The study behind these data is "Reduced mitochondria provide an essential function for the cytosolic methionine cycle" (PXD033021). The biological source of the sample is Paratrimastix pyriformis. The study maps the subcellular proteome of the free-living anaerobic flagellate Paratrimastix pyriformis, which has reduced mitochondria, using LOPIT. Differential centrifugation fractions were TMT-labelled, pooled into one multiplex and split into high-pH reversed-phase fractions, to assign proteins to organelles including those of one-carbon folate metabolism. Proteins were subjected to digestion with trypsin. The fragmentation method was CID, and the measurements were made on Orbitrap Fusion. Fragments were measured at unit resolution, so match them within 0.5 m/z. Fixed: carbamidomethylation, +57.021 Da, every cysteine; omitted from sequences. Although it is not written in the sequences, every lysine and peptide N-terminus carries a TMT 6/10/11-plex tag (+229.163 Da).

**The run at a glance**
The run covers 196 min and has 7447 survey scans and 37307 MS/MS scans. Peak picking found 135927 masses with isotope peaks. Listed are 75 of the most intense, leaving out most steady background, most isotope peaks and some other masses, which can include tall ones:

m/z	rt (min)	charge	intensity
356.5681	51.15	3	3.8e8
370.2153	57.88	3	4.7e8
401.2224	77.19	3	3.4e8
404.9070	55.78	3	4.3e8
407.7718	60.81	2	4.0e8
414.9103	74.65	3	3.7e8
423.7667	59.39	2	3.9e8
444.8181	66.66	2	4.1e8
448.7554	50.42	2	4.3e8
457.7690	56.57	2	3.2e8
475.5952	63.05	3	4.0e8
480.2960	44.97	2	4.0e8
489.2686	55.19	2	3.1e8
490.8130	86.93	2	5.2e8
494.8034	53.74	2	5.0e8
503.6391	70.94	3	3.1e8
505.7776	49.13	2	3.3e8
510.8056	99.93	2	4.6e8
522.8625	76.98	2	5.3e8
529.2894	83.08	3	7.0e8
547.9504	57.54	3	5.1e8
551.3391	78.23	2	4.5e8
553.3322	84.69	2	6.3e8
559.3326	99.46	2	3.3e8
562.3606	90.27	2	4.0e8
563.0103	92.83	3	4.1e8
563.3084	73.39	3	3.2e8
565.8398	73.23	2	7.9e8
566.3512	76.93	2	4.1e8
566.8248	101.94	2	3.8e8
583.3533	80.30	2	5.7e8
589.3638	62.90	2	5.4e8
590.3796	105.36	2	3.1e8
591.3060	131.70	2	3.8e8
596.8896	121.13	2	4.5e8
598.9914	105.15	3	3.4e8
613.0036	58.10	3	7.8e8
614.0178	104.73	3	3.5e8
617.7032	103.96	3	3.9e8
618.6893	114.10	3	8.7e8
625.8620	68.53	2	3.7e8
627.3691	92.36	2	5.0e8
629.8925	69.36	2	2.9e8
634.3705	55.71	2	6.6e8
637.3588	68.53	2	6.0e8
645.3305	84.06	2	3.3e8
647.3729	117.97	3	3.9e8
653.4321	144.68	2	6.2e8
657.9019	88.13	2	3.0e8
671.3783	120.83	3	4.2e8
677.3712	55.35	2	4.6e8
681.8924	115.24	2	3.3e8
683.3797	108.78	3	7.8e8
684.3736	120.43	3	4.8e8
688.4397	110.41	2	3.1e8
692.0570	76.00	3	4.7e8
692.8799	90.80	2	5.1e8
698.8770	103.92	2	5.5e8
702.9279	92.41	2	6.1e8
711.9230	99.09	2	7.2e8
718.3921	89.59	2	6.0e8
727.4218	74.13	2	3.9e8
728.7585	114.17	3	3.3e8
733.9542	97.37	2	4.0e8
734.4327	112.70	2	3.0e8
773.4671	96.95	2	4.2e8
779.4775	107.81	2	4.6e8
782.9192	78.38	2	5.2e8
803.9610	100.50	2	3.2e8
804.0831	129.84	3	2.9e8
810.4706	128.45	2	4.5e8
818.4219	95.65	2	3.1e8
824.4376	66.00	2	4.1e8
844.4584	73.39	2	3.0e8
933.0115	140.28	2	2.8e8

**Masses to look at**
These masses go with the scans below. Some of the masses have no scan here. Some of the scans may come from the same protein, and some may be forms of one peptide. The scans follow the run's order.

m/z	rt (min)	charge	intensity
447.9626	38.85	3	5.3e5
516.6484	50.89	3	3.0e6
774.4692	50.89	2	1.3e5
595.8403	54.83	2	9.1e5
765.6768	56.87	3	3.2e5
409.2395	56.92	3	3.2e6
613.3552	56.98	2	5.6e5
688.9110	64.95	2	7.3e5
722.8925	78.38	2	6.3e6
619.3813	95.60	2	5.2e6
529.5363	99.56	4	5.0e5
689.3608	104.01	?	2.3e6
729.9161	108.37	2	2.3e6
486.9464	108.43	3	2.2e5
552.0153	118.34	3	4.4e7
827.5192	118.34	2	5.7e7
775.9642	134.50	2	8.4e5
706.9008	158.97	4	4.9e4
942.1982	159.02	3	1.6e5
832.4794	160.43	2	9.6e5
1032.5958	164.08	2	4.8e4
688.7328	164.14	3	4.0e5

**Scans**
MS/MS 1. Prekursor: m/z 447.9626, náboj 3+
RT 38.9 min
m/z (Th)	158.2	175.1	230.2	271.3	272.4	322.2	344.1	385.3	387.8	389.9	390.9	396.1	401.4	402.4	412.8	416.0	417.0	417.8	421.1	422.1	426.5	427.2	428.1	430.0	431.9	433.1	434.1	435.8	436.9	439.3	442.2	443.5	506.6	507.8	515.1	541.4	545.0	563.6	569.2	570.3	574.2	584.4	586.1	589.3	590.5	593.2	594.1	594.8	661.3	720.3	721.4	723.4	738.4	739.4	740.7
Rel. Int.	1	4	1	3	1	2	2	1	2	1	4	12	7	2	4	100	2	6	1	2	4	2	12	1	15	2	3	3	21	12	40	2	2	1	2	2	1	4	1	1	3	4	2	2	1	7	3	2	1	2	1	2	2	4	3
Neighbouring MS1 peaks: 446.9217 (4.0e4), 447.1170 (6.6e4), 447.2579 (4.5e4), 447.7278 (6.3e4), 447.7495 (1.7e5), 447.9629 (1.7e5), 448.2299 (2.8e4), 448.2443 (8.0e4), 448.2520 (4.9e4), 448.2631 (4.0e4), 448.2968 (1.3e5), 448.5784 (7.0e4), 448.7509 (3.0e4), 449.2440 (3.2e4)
Shortlist:
  VKDRPLR (weak)
Protein: Protein SDA1 (PAPYR_3715, A0ABQ8UTD5), if the peptide is right
Ions assigned: 175.1 [y1], 401.4 [b3^2+], 442.2 [parent-18^3+], 584.4 [b6^2+]

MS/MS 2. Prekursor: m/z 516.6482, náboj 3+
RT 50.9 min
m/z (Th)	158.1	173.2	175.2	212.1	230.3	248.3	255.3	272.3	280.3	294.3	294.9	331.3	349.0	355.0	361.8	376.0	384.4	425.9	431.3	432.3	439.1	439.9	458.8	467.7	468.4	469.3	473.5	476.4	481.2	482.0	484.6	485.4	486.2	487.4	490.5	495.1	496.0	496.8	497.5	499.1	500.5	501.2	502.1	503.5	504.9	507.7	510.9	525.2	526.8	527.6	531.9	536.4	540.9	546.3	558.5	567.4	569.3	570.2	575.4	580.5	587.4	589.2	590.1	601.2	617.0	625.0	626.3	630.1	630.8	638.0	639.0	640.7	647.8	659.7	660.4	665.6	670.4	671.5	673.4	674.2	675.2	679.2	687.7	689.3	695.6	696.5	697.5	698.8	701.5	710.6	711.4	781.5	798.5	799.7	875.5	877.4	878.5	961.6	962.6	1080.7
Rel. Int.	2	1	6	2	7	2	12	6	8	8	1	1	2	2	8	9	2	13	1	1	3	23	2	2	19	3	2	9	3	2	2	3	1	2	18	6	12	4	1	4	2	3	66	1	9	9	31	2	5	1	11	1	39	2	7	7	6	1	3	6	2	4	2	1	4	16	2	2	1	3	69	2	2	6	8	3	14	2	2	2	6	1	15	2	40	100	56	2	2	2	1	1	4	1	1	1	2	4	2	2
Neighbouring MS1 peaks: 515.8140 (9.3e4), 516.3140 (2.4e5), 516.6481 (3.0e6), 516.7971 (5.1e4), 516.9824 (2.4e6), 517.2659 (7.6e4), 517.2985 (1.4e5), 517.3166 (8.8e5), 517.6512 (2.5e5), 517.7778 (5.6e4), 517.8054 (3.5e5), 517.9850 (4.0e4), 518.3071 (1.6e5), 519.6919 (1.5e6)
Shortlist:
  KYQTTPVPR (very strong)
Protein: Nitroreductase family protein (PAPYR_8717, A0ABQ8UFL9)
Ions assigned: 175.2 [y1], 255.3 [y2-17], 272.3 [y2], 294.3 [b1^2+], 376.0 [b2^2+], 439.9 [b3^2+], 468.4 [y4], 469.3 [y4 M+1], 490.5 [b4^2+], 510.9 [parent-18^3+], 531.9 [b5-18^2+], 540.9 [b5^2+], 569.3 [y5], 570.2 [y5 M+1], 587.4 [b1], 639.0 [b7^2+], 670.4 [y6], 671.5 [y6 M+1], 687.7 [b8^2+], 798.5 [y7], 878.5 [b3]

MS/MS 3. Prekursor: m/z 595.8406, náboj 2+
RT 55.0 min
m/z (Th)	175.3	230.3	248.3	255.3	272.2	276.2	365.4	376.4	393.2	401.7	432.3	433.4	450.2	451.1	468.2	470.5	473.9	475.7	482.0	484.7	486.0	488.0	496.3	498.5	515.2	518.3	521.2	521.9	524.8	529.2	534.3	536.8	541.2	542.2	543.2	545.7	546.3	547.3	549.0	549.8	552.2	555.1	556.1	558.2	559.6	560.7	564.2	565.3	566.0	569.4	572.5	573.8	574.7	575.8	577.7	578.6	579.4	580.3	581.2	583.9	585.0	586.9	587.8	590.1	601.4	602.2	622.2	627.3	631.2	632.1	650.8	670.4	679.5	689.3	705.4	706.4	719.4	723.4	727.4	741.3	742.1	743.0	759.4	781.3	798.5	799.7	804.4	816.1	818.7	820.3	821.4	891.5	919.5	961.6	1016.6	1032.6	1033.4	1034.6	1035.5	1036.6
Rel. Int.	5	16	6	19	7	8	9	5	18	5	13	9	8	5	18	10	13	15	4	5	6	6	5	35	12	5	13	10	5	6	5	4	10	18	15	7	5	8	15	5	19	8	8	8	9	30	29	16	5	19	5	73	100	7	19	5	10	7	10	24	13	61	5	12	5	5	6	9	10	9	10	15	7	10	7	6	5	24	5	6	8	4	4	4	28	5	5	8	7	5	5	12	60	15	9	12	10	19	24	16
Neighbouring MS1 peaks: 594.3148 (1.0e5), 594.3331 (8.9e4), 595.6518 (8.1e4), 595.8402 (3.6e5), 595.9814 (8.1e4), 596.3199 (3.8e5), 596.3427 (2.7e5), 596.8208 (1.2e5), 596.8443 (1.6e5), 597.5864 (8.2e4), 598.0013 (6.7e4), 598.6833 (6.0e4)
Compared with scan 2, the neutral mass is about 357.26 Da lighter. Shared peaks include scan 2's y1, y2, y4, y5, y6 and y7. Shifted by that mass: scan 2's b3 to 521.2 (b2 here).
Shortlist:
  YQTTPVPR (very strong)
Protein: Nitroreductase family protein (PAPYR_8717, A0ABQ8UFL9)
Ions assigned: 175.3 [y1], 272.2 [y2], 393.2 [b1], 468.2 [y4], 521.2 [b2], 569.4 [y5], 586.9 [parent-18^2+], 670.4 [y6], 705.4 [b4-18], 723.4 [b4], 798.5 [y7], 891.5 [a6], 919.5 [b6], 1016.6 [b7]

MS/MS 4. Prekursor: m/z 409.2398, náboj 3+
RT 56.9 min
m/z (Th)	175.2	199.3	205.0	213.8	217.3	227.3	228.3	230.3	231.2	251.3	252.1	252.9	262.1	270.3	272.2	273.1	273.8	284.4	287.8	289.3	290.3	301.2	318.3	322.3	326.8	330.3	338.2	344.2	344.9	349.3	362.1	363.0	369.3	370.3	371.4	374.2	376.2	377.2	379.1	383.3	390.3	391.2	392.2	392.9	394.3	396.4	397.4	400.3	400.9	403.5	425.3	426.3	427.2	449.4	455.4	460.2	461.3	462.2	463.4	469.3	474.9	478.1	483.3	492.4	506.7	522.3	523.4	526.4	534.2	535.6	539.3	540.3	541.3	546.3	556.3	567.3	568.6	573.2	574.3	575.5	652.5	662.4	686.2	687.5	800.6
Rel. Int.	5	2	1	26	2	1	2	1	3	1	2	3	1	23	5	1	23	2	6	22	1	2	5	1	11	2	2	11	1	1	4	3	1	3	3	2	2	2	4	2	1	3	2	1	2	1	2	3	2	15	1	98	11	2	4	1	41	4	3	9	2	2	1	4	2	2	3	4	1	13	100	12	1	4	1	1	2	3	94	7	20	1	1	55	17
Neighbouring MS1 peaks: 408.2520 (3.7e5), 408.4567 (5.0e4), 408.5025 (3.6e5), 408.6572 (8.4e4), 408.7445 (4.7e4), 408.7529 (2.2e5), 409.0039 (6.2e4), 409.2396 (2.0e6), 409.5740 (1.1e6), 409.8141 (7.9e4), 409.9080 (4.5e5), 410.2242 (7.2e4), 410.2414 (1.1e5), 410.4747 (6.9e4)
Shortlist:
  ACILLHNR (very strong)
Protein: Protein SDA1 (PAPYR_3715, A0ABQ8UTD5)
Ions assigned: 175.2 [y1], 213.8 [y3^2+], 270.3 [y4^2+], 272.2 [y2-17], 289.3 [y2], 326.8 [y5^2+], 344.2 [b4^2+], 403.5 [parent-18^3+], 426.3 [y3], 427.2 [y3 M+1], 461.3 [b2], 462.2 [b2 M+1], 469.3 [b6^2+], 522.3 [y4-17], 526.4 [b7^2+], 539.3 [y4], 540.3 [y4 M+1], 546.3 [a3], 574.3 [b3], 575.5 [b3 M+1], 652.5 [y5], 687.5 [b4], 800.6 [b5]

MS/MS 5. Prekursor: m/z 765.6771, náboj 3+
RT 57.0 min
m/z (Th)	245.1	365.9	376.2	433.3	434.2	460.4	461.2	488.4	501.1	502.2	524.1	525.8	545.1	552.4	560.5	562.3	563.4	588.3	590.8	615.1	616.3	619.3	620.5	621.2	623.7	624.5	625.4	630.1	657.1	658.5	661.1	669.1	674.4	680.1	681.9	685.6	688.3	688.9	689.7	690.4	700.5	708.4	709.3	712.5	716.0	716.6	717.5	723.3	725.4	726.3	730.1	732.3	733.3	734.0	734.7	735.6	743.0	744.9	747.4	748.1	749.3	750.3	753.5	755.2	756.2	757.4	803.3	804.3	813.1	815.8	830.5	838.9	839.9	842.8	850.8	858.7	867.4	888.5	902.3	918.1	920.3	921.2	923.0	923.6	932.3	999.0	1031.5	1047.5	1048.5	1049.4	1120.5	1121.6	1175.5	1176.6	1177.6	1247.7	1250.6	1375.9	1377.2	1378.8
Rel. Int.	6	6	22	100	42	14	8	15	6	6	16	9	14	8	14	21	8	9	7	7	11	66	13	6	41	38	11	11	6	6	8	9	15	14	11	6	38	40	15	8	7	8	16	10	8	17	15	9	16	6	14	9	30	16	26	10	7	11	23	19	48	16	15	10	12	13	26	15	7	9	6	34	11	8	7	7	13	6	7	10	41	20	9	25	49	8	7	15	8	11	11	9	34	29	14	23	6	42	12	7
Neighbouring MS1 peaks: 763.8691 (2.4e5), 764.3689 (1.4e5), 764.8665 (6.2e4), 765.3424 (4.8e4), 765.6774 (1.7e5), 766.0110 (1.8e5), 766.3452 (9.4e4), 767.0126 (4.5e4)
Shortlist:
  DAEEEDEQAEGDEGEGK (very strong)
Protein: Protein SDA1 (PAPYR_3715, A0ABQ8UTD5)
Ions assigned: 376.2 [y1], 433.3 [y2], 545.1 [b3], 562.3 [y3], 563.4 [y3 M+1], 588.3 [b8^2+], 619.3 [y4], 620.5 [y4 M+1], 623.7 [b9^2+], 688.3 [b10^2+], 803.3 [b5], 804.3 [b5 M+1], 838.9 [b13^2+], 902.3 [y7-18], 920.3 [y7], 921.2 [y7 M+1], 923.0 [b15-18^2+], 932.3 [b15^2+], 1031.5 [y8-18], 1047.5 [b7], 1048.5 [b7 M+1], 1049.4 [y8], 1120.5 [y9], 1121.6 [y9 M+1], 1175.5 [b8], 1176.6 [b8 M+1]

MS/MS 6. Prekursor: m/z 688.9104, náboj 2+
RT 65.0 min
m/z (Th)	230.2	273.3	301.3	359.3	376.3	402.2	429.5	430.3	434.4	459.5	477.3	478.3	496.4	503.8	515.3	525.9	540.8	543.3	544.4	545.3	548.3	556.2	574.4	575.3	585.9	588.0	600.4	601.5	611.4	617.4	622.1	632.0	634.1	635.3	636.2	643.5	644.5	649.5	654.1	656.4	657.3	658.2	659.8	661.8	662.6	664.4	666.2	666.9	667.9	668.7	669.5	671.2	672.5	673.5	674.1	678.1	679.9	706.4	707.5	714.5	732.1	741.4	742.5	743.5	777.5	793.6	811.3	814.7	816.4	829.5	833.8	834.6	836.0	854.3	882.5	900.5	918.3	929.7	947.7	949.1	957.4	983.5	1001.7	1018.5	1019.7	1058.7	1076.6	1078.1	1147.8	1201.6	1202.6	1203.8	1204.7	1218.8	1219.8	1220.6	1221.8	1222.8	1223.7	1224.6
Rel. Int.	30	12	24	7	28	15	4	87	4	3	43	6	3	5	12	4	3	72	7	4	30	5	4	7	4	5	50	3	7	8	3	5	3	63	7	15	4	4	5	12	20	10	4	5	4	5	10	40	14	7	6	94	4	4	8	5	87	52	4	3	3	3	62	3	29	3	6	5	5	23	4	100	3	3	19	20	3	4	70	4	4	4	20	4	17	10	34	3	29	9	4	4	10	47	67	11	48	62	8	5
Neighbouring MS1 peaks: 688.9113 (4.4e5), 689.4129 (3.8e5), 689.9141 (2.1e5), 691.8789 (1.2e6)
Shortlist:
  AELGAASATK (very strong)
Protein: H/ACA ribonucleoprotein complex subunit 2 (PAPYR_959, A0ABQ8UZV7)
Ions assigned: 273.3 [a1], 301.3 [b1], 359.3 [y1-17], 376.3 [y1], 402.2 [a2], 430.3 [b2], 477.3 [y2], 478.3 [y2 M+1], 515.3 [a3], 543.3 [b3], 544.4 [b3 M+1], 548.3 [y3], 600.4 [b4], 601.5 [b4 M+1], 617.4 [y4-18], 635.3 [y4], 636.2 [y4 M+1], 679.9 [parent-18^2+], 706.4 [y5], 707.5 [y5 M+1], 742.5 [b6], 743.5 [b6 M+1], 777.5 [y6], 829.5 [b7], 834.6 [y7], 882.5 [b8-18], 900.5 [b8], 947.7 [y8], 983.5 [b9-18], 1001.7 [b9], 1076.6 [y9]

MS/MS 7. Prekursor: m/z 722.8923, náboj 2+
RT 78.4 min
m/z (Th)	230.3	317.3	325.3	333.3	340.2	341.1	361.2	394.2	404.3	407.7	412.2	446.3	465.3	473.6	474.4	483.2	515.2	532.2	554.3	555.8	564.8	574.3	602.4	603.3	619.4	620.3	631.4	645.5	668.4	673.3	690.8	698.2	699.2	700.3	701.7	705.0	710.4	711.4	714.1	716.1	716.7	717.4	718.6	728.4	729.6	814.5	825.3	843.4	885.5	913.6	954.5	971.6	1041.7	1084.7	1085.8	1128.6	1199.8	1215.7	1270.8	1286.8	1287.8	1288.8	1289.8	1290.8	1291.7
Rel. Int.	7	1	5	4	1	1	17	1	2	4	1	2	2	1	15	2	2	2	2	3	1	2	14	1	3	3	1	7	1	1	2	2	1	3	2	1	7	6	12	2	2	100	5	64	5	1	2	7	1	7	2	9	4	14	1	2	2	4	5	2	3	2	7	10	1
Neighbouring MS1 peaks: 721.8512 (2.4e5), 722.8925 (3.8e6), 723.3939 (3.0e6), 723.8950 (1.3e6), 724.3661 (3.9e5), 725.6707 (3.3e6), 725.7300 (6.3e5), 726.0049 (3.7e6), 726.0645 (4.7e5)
Shortlist:
  MLQDPVQSAAR (very strong)
Protein: Protein SDA1 (PAPYR_3715, A0ABQ8UTD5)
Ions assigned: 333.3 [a1], 361.2 [b1], 404.3 [y4], 474.4 [b2], 515.2 [y5-17], 532.2 [y5], 602.4 [b3], 603.3 [b3 M+1], 700.3 [b4-17], 710.4 [y7-18], 714.1 [parent-18^2+], 717.4 [b4], 728.4 [y7], 843.4 [y8], 913.6 [b6], 954.5 [y9-17], 971.6 [y9], 1041.7 [b7], 1084.7 [y10], 1085.8 [y10 M+1], 1199.8 [b9], 1270.8 [b10]

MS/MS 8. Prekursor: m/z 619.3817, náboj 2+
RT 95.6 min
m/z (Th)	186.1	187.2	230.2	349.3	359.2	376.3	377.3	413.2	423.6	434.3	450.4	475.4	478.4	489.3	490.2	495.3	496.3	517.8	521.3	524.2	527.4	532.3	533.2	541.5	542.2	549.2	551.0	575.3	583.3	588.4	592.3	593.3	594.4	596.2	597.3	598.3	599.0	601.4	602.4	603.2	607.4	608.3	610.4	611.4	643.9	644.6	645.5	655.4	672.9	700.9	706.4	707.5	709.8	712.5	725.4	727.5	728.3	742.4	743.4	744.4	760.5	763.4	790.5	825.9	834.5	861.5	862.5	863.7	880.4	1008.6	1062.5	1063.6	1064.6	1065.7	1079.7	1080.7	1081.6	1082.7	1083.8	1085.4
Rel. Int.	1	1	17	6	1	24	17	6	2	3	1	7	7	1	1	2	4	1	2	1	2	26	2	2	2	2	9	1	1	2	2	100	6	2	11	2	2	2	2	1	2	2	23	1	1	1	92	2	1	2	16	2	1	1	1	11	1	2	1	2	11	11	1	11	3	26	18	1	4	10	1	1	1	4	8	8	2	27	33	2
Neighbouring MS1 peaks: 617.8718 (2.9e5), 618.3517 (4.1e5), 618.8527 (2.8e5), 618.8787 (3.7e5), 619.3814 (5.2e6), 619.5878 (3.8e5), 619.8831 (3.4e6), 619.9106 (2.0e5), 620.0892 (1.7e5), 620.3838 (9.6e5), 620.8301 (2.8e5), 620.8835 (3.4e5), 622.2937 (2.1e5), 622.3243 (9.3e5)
Shortlist:
  FTDIGVK (very strong)
Protein: Protein SDA1 (PAPYR_3715, A0ABQ8UTD5)
Ions assigned: 349.3 [a1], 376.3 [y1], 377.3 [b1], 475.4 [y2], 478.4 [b2], 532.3 [y3], 533.2 [y3 M+1], 593.3 [b3], 594.4 [b3 M+1], 610.4 [parent-18^2+], 645.5 [y4], 706.4 [b4], 707.5 [b4 M+1], 742.4 [y5-18], 743.4 [y5-18 M+1], 760.5 [y5], 763.4 [b5], 834.5 [a6], 861.5 [y6], 862.5 [b6]

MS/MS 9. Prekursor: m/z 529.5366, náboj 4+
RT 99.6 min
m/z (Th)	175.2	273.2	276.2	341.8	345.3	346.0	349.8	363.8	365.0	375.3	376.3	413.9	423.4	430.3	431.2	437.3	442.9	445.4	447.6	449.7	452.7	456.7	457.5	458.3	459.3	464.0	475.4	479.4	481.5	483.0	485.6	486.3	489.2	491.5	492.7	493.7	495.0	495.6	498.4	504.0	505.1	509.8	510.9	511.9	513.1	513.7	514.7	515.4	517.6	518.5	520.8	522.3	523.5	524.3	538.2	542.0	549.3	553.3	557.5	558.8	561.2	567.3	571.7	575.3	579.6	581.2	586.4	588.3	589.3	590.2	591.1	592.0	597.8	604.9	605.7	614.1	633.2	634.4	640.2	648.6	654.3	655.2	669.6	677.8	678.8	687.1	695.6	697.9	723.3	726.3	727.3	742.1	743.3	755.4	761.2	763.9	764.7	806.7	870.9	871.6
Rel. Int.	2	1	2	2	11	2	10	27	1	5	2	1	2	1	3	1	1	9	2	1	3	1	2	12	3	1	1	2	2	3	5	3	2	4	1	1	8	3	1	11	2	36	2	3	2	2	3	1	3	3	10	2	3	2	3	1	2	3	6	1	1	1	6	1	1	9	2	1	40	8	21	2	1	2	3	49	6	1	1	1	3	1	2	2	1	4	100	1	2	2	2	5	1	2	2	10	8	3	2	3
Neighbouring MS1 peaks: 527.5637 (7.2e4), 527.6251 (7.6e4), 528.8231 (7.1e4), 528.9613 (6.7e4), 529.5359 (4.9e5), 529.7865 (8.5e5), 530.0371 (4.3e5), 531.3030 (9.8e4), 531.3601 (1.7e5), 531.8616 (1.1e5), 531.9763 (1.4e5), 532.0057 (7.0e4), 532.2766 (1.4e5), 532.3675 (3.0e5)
Shortlist:
  DIMHYLRPVQEEVTR (very strong)
Protein: Protein SDA1 (PAPYR_3715, A0ABQ8UTD5)
Ions assigned: 276.2 [y2], 345.3 [b1], 363.8 [b4^2+], 375.3 [y3], 445.4 [b5^2+], 458.3 [b2], 459.3 [b2 M+1], 495.0 [b10^3+], 504.0 [y4], 505.1 [y4 M+1], 509.8 [y12^3+], 581.2 [b12^3+], 589.3 [b3], 590.2 [b3 M+1], 591.1 [y14^3+], 614.1 [y10^2+], 633.2 [y5], 634.4 [y5 M+1], 677.8 [b9^2+], 695.6 [y11^2+], 726.3 [b4], 761.2 [y6], 763.9 [y12^2+]

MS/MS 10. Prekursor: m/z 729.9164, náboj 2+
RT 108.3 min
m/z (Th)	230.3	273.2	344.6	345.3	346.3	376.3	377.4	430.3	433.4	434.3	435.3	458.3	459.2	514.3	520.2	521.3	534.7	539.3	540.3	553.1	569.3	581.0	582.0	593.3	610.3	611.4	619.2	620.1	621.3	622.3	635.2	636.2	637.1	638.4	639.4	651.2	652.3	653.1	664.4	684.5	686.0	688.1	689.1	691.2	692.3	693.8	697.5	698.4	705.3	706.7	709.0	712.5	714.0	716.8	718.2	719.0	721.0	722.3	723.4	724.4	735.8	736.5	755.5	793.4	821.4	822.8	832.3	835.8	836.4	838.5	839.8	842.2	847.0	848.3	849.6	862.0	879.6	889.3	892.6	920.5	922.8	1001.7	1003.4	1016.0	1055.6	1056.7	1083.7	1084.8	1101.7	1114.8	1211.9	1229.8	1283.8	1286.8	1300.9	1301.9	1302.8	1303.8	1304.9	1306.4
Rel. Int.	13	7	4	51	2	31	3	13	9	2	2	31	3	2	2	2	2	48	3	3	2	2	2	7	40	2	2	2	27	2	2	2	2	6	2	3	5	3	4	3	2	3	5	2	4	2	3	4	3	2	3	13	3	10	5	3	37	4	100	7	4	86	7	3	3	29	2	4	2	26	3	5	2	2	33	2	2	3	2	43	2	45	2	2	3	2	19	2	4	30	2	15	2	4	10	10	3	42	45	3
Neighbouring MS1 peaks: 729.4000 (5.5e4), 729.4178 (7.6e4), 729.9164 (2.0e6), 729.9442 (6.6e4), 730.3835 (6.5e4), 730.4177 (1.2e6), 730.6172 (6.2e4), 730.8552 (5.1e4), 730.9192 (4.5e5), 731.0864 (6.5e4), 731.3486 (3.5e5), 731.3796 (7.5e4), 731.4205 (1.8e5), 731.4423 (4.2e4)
Shortlist:
  DIYDLAYK (very strong)
Protein: Protein SDA1 (PAPYR_3715, A0ABQ8UTD5)
Ions assigned: 345.3 [b1], 376.3 [y1], 377.4 [y1 M+1], 430.3 [a2], 458.3 [b2], 459.2 [b2 M+1], 539.3 [y2], 540.3 [y2 M+1], 610.3 [y3], 611.4 [y3 M+1], 621.3 [b3], 622.3 [b3 M+1], 721.0 [parent-18^2+], 723.4 [y4], 724.4 [y4 M+1], 736.5 [b4], 838.5 [y5], 849.6 [b5], 892.6 [a6], 920.5 [b6], 1001.7 [y6], 1083.7 [b7], 1084.8 [b7 M+1], 1114.8 [y7]

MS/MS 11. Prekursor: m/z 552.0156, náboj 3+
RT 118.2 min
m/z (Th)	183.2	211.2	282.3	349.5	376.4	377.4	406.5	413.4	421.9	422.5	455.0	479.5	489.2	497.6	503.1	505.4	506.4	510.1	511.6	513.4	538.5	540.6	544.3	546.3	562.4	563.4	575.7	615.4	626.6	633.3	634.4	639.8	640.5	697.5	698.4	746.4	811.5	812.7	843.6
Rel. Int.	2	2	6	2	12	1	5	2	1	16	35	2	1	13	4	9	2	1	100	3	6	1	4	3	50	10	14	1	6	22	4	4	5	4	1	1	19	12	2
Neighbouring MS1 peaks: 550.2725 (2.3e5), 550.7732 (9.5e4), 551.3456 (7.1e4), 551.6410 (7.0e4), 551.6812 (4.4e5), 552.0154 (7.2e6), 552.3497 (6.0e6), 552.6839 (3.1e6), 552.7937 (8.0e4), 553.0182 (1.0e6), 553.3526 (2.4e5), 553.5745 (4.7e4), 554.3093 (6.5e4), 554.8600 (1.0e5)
Shortlist:
  IAVIANPLAGEK (very strong)
Protein: H/ACA ribonucleoprotein complex subunit 2 (PAPYR_959, A0ABQ8UZV7)
Ions assigned: 376.4 [y1], 377.4 [y1 M+1], 406.5 [b6^2+], 422.5 [y6^2+], 455.0 [b7^2+], 479.5 [y7^2+], 505.4 [y2], 506.4 [y2 M+1], 511.6 [b8^2+], 513.4 [b3], 544.3 [y3-18], 546.3 [parent-18^3+], 562.4 [y3], 563.4 [y3 M+1], 575.7 [b10^2+], 626.6 [b4], 633.3 [y4], 634.4 [y4 M+1], 639.8 [b11^2+], 697.5 [b5], 698.4 [b5 M+1], 811.5 [b6], 812.7 [b6 M+1], 843.6 [y6]

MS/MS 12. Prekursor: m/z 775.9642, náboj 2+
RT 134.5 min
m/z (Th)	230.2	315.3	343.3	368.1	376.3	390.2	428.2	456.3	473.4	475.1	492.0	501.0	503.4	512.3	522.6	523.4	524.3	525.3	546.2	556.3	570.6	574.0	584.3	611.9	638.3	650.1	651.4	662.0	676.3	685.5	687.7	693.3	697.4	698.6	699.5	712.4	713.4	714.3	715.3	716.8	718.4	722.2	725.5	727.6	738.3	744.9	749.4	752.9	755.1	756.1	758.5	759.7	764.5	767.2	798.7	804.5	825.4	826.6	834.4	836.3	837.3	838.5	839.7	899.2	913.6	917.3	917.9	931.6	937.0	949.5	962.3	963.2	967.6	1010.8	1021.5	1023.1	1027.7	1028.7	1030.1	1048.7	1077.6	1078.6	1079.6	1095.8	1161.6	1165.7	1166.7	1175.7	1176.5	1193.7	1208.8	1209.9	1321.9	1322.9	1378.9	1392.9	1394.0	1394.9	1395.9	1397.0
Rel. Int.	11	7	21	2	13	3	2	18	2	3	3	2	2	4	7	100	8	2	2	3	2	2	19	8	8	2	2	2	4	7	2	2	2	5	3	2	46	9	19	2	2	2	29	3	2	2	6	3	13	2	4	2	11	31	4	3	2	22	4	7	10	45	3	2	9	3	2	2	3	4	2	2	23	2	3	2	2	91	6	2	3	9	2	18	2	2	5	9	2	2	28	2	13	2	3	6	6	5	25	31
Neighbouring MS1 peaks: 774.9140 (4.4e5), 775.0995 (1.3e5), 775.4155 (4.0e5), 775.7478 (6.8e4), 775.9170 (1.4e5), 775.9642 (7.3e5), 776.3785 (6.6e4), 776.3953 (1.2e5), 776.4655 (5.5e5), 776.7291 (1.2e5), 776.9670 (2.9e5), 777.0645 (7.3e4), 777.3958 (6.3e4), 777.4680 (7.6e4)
Shortlist:
  LLQELSDFK (very strong)
Protein: Protein SDA1 (PAPYR_3715, A0ABQ8UTD5)
Ions assigned: 315.3 [a1], 343.3 [b1], 376.3 [y1], 456.3 [b2], 523.4 [y2], 524.3 [y2 M+1], 584.3 [b3], 638.3 [y3], 685.5 [a4], 713.4 [b4], 714.3 [b4 M+1], 725.5 [y4], 767.2 [parent-18^2+], 826.6 [b5], 838.5 [y5], 913.6 [b6], 949.5 [y6-18], 967.6 [y6], 1028.7 [b7], 1077.6 [y7-18], 1078.6 [y7-17], 1079.6 [y7-17 M+1], 1095.8 [y7], 1175.7 [b8], 1208.8 [y8], 1209.9 [y8 M+1]

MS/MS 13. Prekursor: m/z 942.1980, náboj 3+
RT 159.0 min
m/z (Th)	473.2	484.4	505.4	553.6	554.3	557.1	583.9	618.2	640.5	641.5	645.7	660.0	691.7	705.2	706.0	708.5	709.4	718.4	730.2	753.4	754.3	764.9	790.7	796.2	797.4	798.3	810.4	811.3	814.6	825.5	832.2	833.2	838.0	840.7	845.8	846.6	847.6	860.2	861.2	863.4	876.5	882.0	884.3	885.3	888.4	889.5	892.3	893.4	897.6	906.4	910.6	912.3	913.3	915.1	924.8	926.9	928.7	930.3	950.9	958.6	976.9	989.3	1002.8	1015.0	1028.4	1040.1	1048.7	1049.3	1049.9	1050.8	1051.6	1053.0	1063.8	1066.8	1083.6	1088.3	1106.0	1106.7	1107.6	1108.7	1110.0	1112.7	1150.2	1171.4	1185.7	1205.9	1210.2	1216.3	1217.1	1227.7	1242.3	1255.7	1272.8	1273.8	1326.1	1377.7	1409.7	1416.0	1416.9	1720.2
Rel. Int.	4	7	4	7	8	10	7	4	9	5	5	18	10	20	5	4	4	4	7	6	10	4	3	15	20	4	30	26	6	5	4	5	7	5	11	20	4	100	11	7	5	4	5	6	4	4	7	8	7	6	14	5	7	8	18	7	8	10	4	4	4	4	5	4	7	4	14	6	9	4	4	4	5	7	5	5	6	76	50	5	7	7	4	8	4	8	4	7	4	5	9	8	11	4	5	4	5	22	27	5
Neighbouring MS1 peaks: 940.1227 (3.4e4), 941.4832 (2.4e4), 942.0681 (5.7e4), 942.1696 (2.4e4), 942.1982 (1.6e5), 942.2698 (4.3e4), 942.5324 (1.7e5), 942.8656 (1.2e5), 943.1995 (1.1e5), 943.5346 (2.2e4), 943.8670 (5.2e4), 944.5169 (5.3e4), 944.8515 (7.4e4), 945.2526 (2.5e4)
Shortlist:
  LLAILCQACHPLVPPDALEPVLR (very strong)
Protein: Protein SDA1 (PAPYR_3715, A0ABQ8UTD5)
Ions assigned: 484.4 [y4], 557.1 [b8^2+], 640.5 [b4], 660.0 [y12^2+], 691.7 [y18^3+], 705.2 [b10^2+], 754.3 [b11^2+], 797.4 [y7], 798.3 [y7 M+1], 810.4 [b12^2+], 860.2 [b13^2+], 1049.9 [b17^2+], 1106.7 [y10], 1107.6 [y10 M+1], 1112.7 [b8], 1171.4 [b19^2+], 1255.7 [b9-17], 1272.8 [b9], 1273.8 [b9 M+1], 1409.7 [b10], 1416.0 [y13]

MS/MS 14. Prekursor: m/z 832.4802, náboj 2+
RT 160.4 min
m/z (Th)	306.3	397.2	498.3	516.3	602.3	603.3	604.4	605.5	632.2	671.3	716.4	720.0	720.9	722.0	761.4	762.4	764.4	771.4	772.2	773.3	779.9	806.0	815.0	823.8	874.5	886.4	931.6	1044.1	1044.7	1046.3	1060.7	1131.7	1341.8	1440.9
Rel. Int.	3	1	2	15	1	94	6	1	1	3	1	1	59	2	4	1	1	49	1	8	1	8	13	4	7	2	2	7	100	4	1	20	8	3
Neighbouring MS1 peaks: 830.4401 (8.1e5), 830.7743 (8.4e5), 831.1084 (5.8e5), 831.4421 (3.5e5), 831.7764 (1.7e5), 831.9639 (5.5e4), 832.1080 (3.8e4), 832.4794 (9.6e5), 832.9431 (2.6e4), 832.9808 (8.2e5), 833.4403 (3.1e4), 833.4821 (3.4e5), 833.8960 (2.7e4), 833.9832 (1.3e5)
Shortlist: unassigned

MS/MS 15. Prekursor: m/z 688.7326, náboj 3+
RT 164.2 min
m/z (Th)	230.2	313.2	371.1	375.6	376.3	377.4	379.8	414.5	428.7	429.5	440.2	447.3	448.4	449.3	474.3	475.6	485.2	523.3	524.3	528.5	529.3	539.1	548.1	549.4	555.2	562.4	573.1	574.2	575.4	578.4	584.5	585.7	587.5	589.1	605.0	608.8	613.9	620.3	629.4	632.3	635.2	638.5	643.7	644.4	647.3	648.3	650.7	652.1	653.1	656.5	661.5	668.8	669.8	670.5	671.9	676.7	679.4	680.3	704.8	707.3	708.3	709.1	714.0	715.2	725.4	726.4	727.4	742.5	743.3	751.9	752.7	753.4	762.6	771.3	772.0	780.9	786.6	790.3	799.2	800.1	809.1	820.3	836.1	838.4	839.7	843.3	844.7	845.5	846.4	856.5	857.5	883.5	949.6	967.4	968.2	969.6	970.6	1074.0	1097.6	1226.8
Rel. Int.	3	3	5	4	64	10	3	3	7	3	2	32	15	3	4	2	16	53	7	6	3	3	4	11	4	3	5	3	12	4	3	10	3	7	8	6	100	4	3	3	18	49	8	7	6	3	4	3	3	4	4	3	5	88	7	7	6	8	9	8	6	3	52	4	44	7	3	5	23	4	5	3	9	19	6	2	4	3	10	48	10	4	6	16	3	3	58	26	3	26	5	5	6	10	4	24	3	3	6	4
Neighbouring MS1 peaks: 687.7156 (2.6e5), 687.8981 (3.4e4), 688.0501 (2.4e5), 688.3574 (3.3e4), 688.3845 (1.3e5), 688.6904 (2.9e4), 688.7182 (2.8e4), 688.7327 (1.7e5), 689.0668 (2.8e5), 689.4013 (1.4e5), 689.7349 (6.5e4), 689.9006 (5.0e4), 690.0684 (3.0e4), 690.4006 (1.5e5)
Against scan 12, the neutral mass is about 513.26 Da heavier. Recurring here: scan 12's y1, y2, y3, y4, y5 and y6. Moved by the same mass: that scan's b1 to 856.5 (b6 here), b2 to 969.6 (b7 here), b3 to 1097.6 (b8 here), b4 to 1226.8 (b9 here).
Shortlist:
  LMTPALLQELSDFK (very strong)
Protein: Protein SDA1 (PAPYR_3715, A0ABQ8UTD5)
Ions assigned: 376.3 [y1], 377.4 [y1 M+1], 474.3 [b2], 485.2 [b7^2+], 523.3 [y2], 524.3 [y2 M+1], 549.4 [b8^2+], 575.4 [b3], 613.9 [b9^2+], 620.3 [y3-18], 638.5 [y3], 670.5 [b10^2+], 704.8 [b11-18^2+], 707.3 [y4-18], 714.0 [b11^2+], 725.4 [y4], 726.4 [y4 M+1], 743.3 [b5], 762.6 [b12-18^2+], 771.3 [b12^2+], 838.4 [y5], 844.7 [b13^2+], 856.5 [b6], 857.5 [b6 M+1], 967.4 [y6], 969.6 [b7], 970.6 [b7 M+1], 1097.6 [b8], 1226.8 [b9]

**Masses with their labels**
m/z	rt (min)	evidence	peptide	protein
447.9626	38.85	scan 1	VKDRPLR (uncertain)	Protein SDA1 (A0ABQ8UTD5), if the peptide is right
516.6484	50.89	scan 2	KYQTTPVPR	Nitroreductase family protein (A0ABQ8UFL9)
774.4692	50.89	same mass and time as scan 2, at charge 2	KYQTTPVPR	Nitroreductase family protein (A0ABQ8UFL9)
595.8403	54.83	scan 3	YQTTPVPR	Nitroreductase family protein (A0ABQ8UFL9)
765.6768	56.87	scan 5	DAEEEDEQAEGDEGEGK	Protein SDA1 (A0ABQ8UTD5)
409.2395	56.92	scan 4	ACILLHNR	Protein SDA1 (A0ABQ8UTD5)
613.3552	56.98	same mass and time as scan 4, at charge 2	ACILLHNR	Protein SDA1 (A0ABQ8UTD5)
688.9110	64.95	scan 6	AELGAASATK	H/ACA ribonucleoprotein complex subunit 2 (A0ABQ8UZV7)
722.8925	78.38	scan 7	MLQDPVQSAAR	Protein SDA1 (A0ABQ8UTD5)
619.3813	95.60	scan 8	FTDIGVK	Protein SDA1 (A0ABQ8UTD5)
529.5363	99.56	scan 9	DIMHYLRPVQEEVTR	Protein SDA1 (A0ABQ8UTD5)
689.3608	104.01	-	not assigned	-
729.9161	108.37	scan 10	DIYDLAYK	Protein SDA1 (A0ABQ8UTD5)
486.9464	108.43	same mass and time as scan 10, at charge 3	DIYDLAYK	Protein SDA1 (A0ABQ8UTD5)
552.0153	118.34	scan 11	IAVIANPLAGEK	H/ACA ribonucleoprotein complex subunit 2 (A0ABQ8UZV7)
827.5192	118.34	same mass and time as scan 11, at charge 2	IAVIANPLAGEK	H/ACA ribonucleoprotein complex subunit 2 (A0ABQ8UZV7)
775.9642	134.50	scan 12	LLQELSDFK	Protein SDA1 (A0ABQ8UTD5)
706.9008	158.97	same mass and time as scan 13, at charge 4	LLAILCQACHPLVPPDALEPVLR	Protein SDA1 (A0ABQ8UTD5)
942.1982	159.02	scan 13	LLAILCQACHPLVPPDALEPVLR	Protein SDA1 (A0ABQ8UTD5)
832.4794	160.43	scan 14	not assigned	-
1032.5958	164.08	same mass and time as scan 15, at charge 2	LMTPALLQELSDFK	Protein SDA1 (A0ABQ8UTD5)
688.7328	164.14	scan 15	LMTPALLQELSDFK	Protein SDA1 (A0ABQ8UTD5)

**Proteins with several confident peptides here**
- Scans 2 and 3: 2 peptides of Nitroreductase family protein (PAPYR_8717, A0ABQ8UFL9). These scans cover residues 71-79 of its 239 residues.
- Scans 4, 5, 7, 8, 9, 10, 12, 13 and 15: 9 peptides of Protein SDA1 (PAPYR_3715, A0ABQ8UTD5). These scans cover residues 95-102, 160-170, 260-267, 345-382, 415-428, 462-468 and 621-637 of its 813 residues. Scan 1 may belong here too.
- Scans 6 and 11: 2 peptides of H/ACA ribonucleoprotein complex subunit 2 (PAPYR_959, A0ABQ8UZV7). These scans cover residues 4-15 and 85-94 of its 132 residues.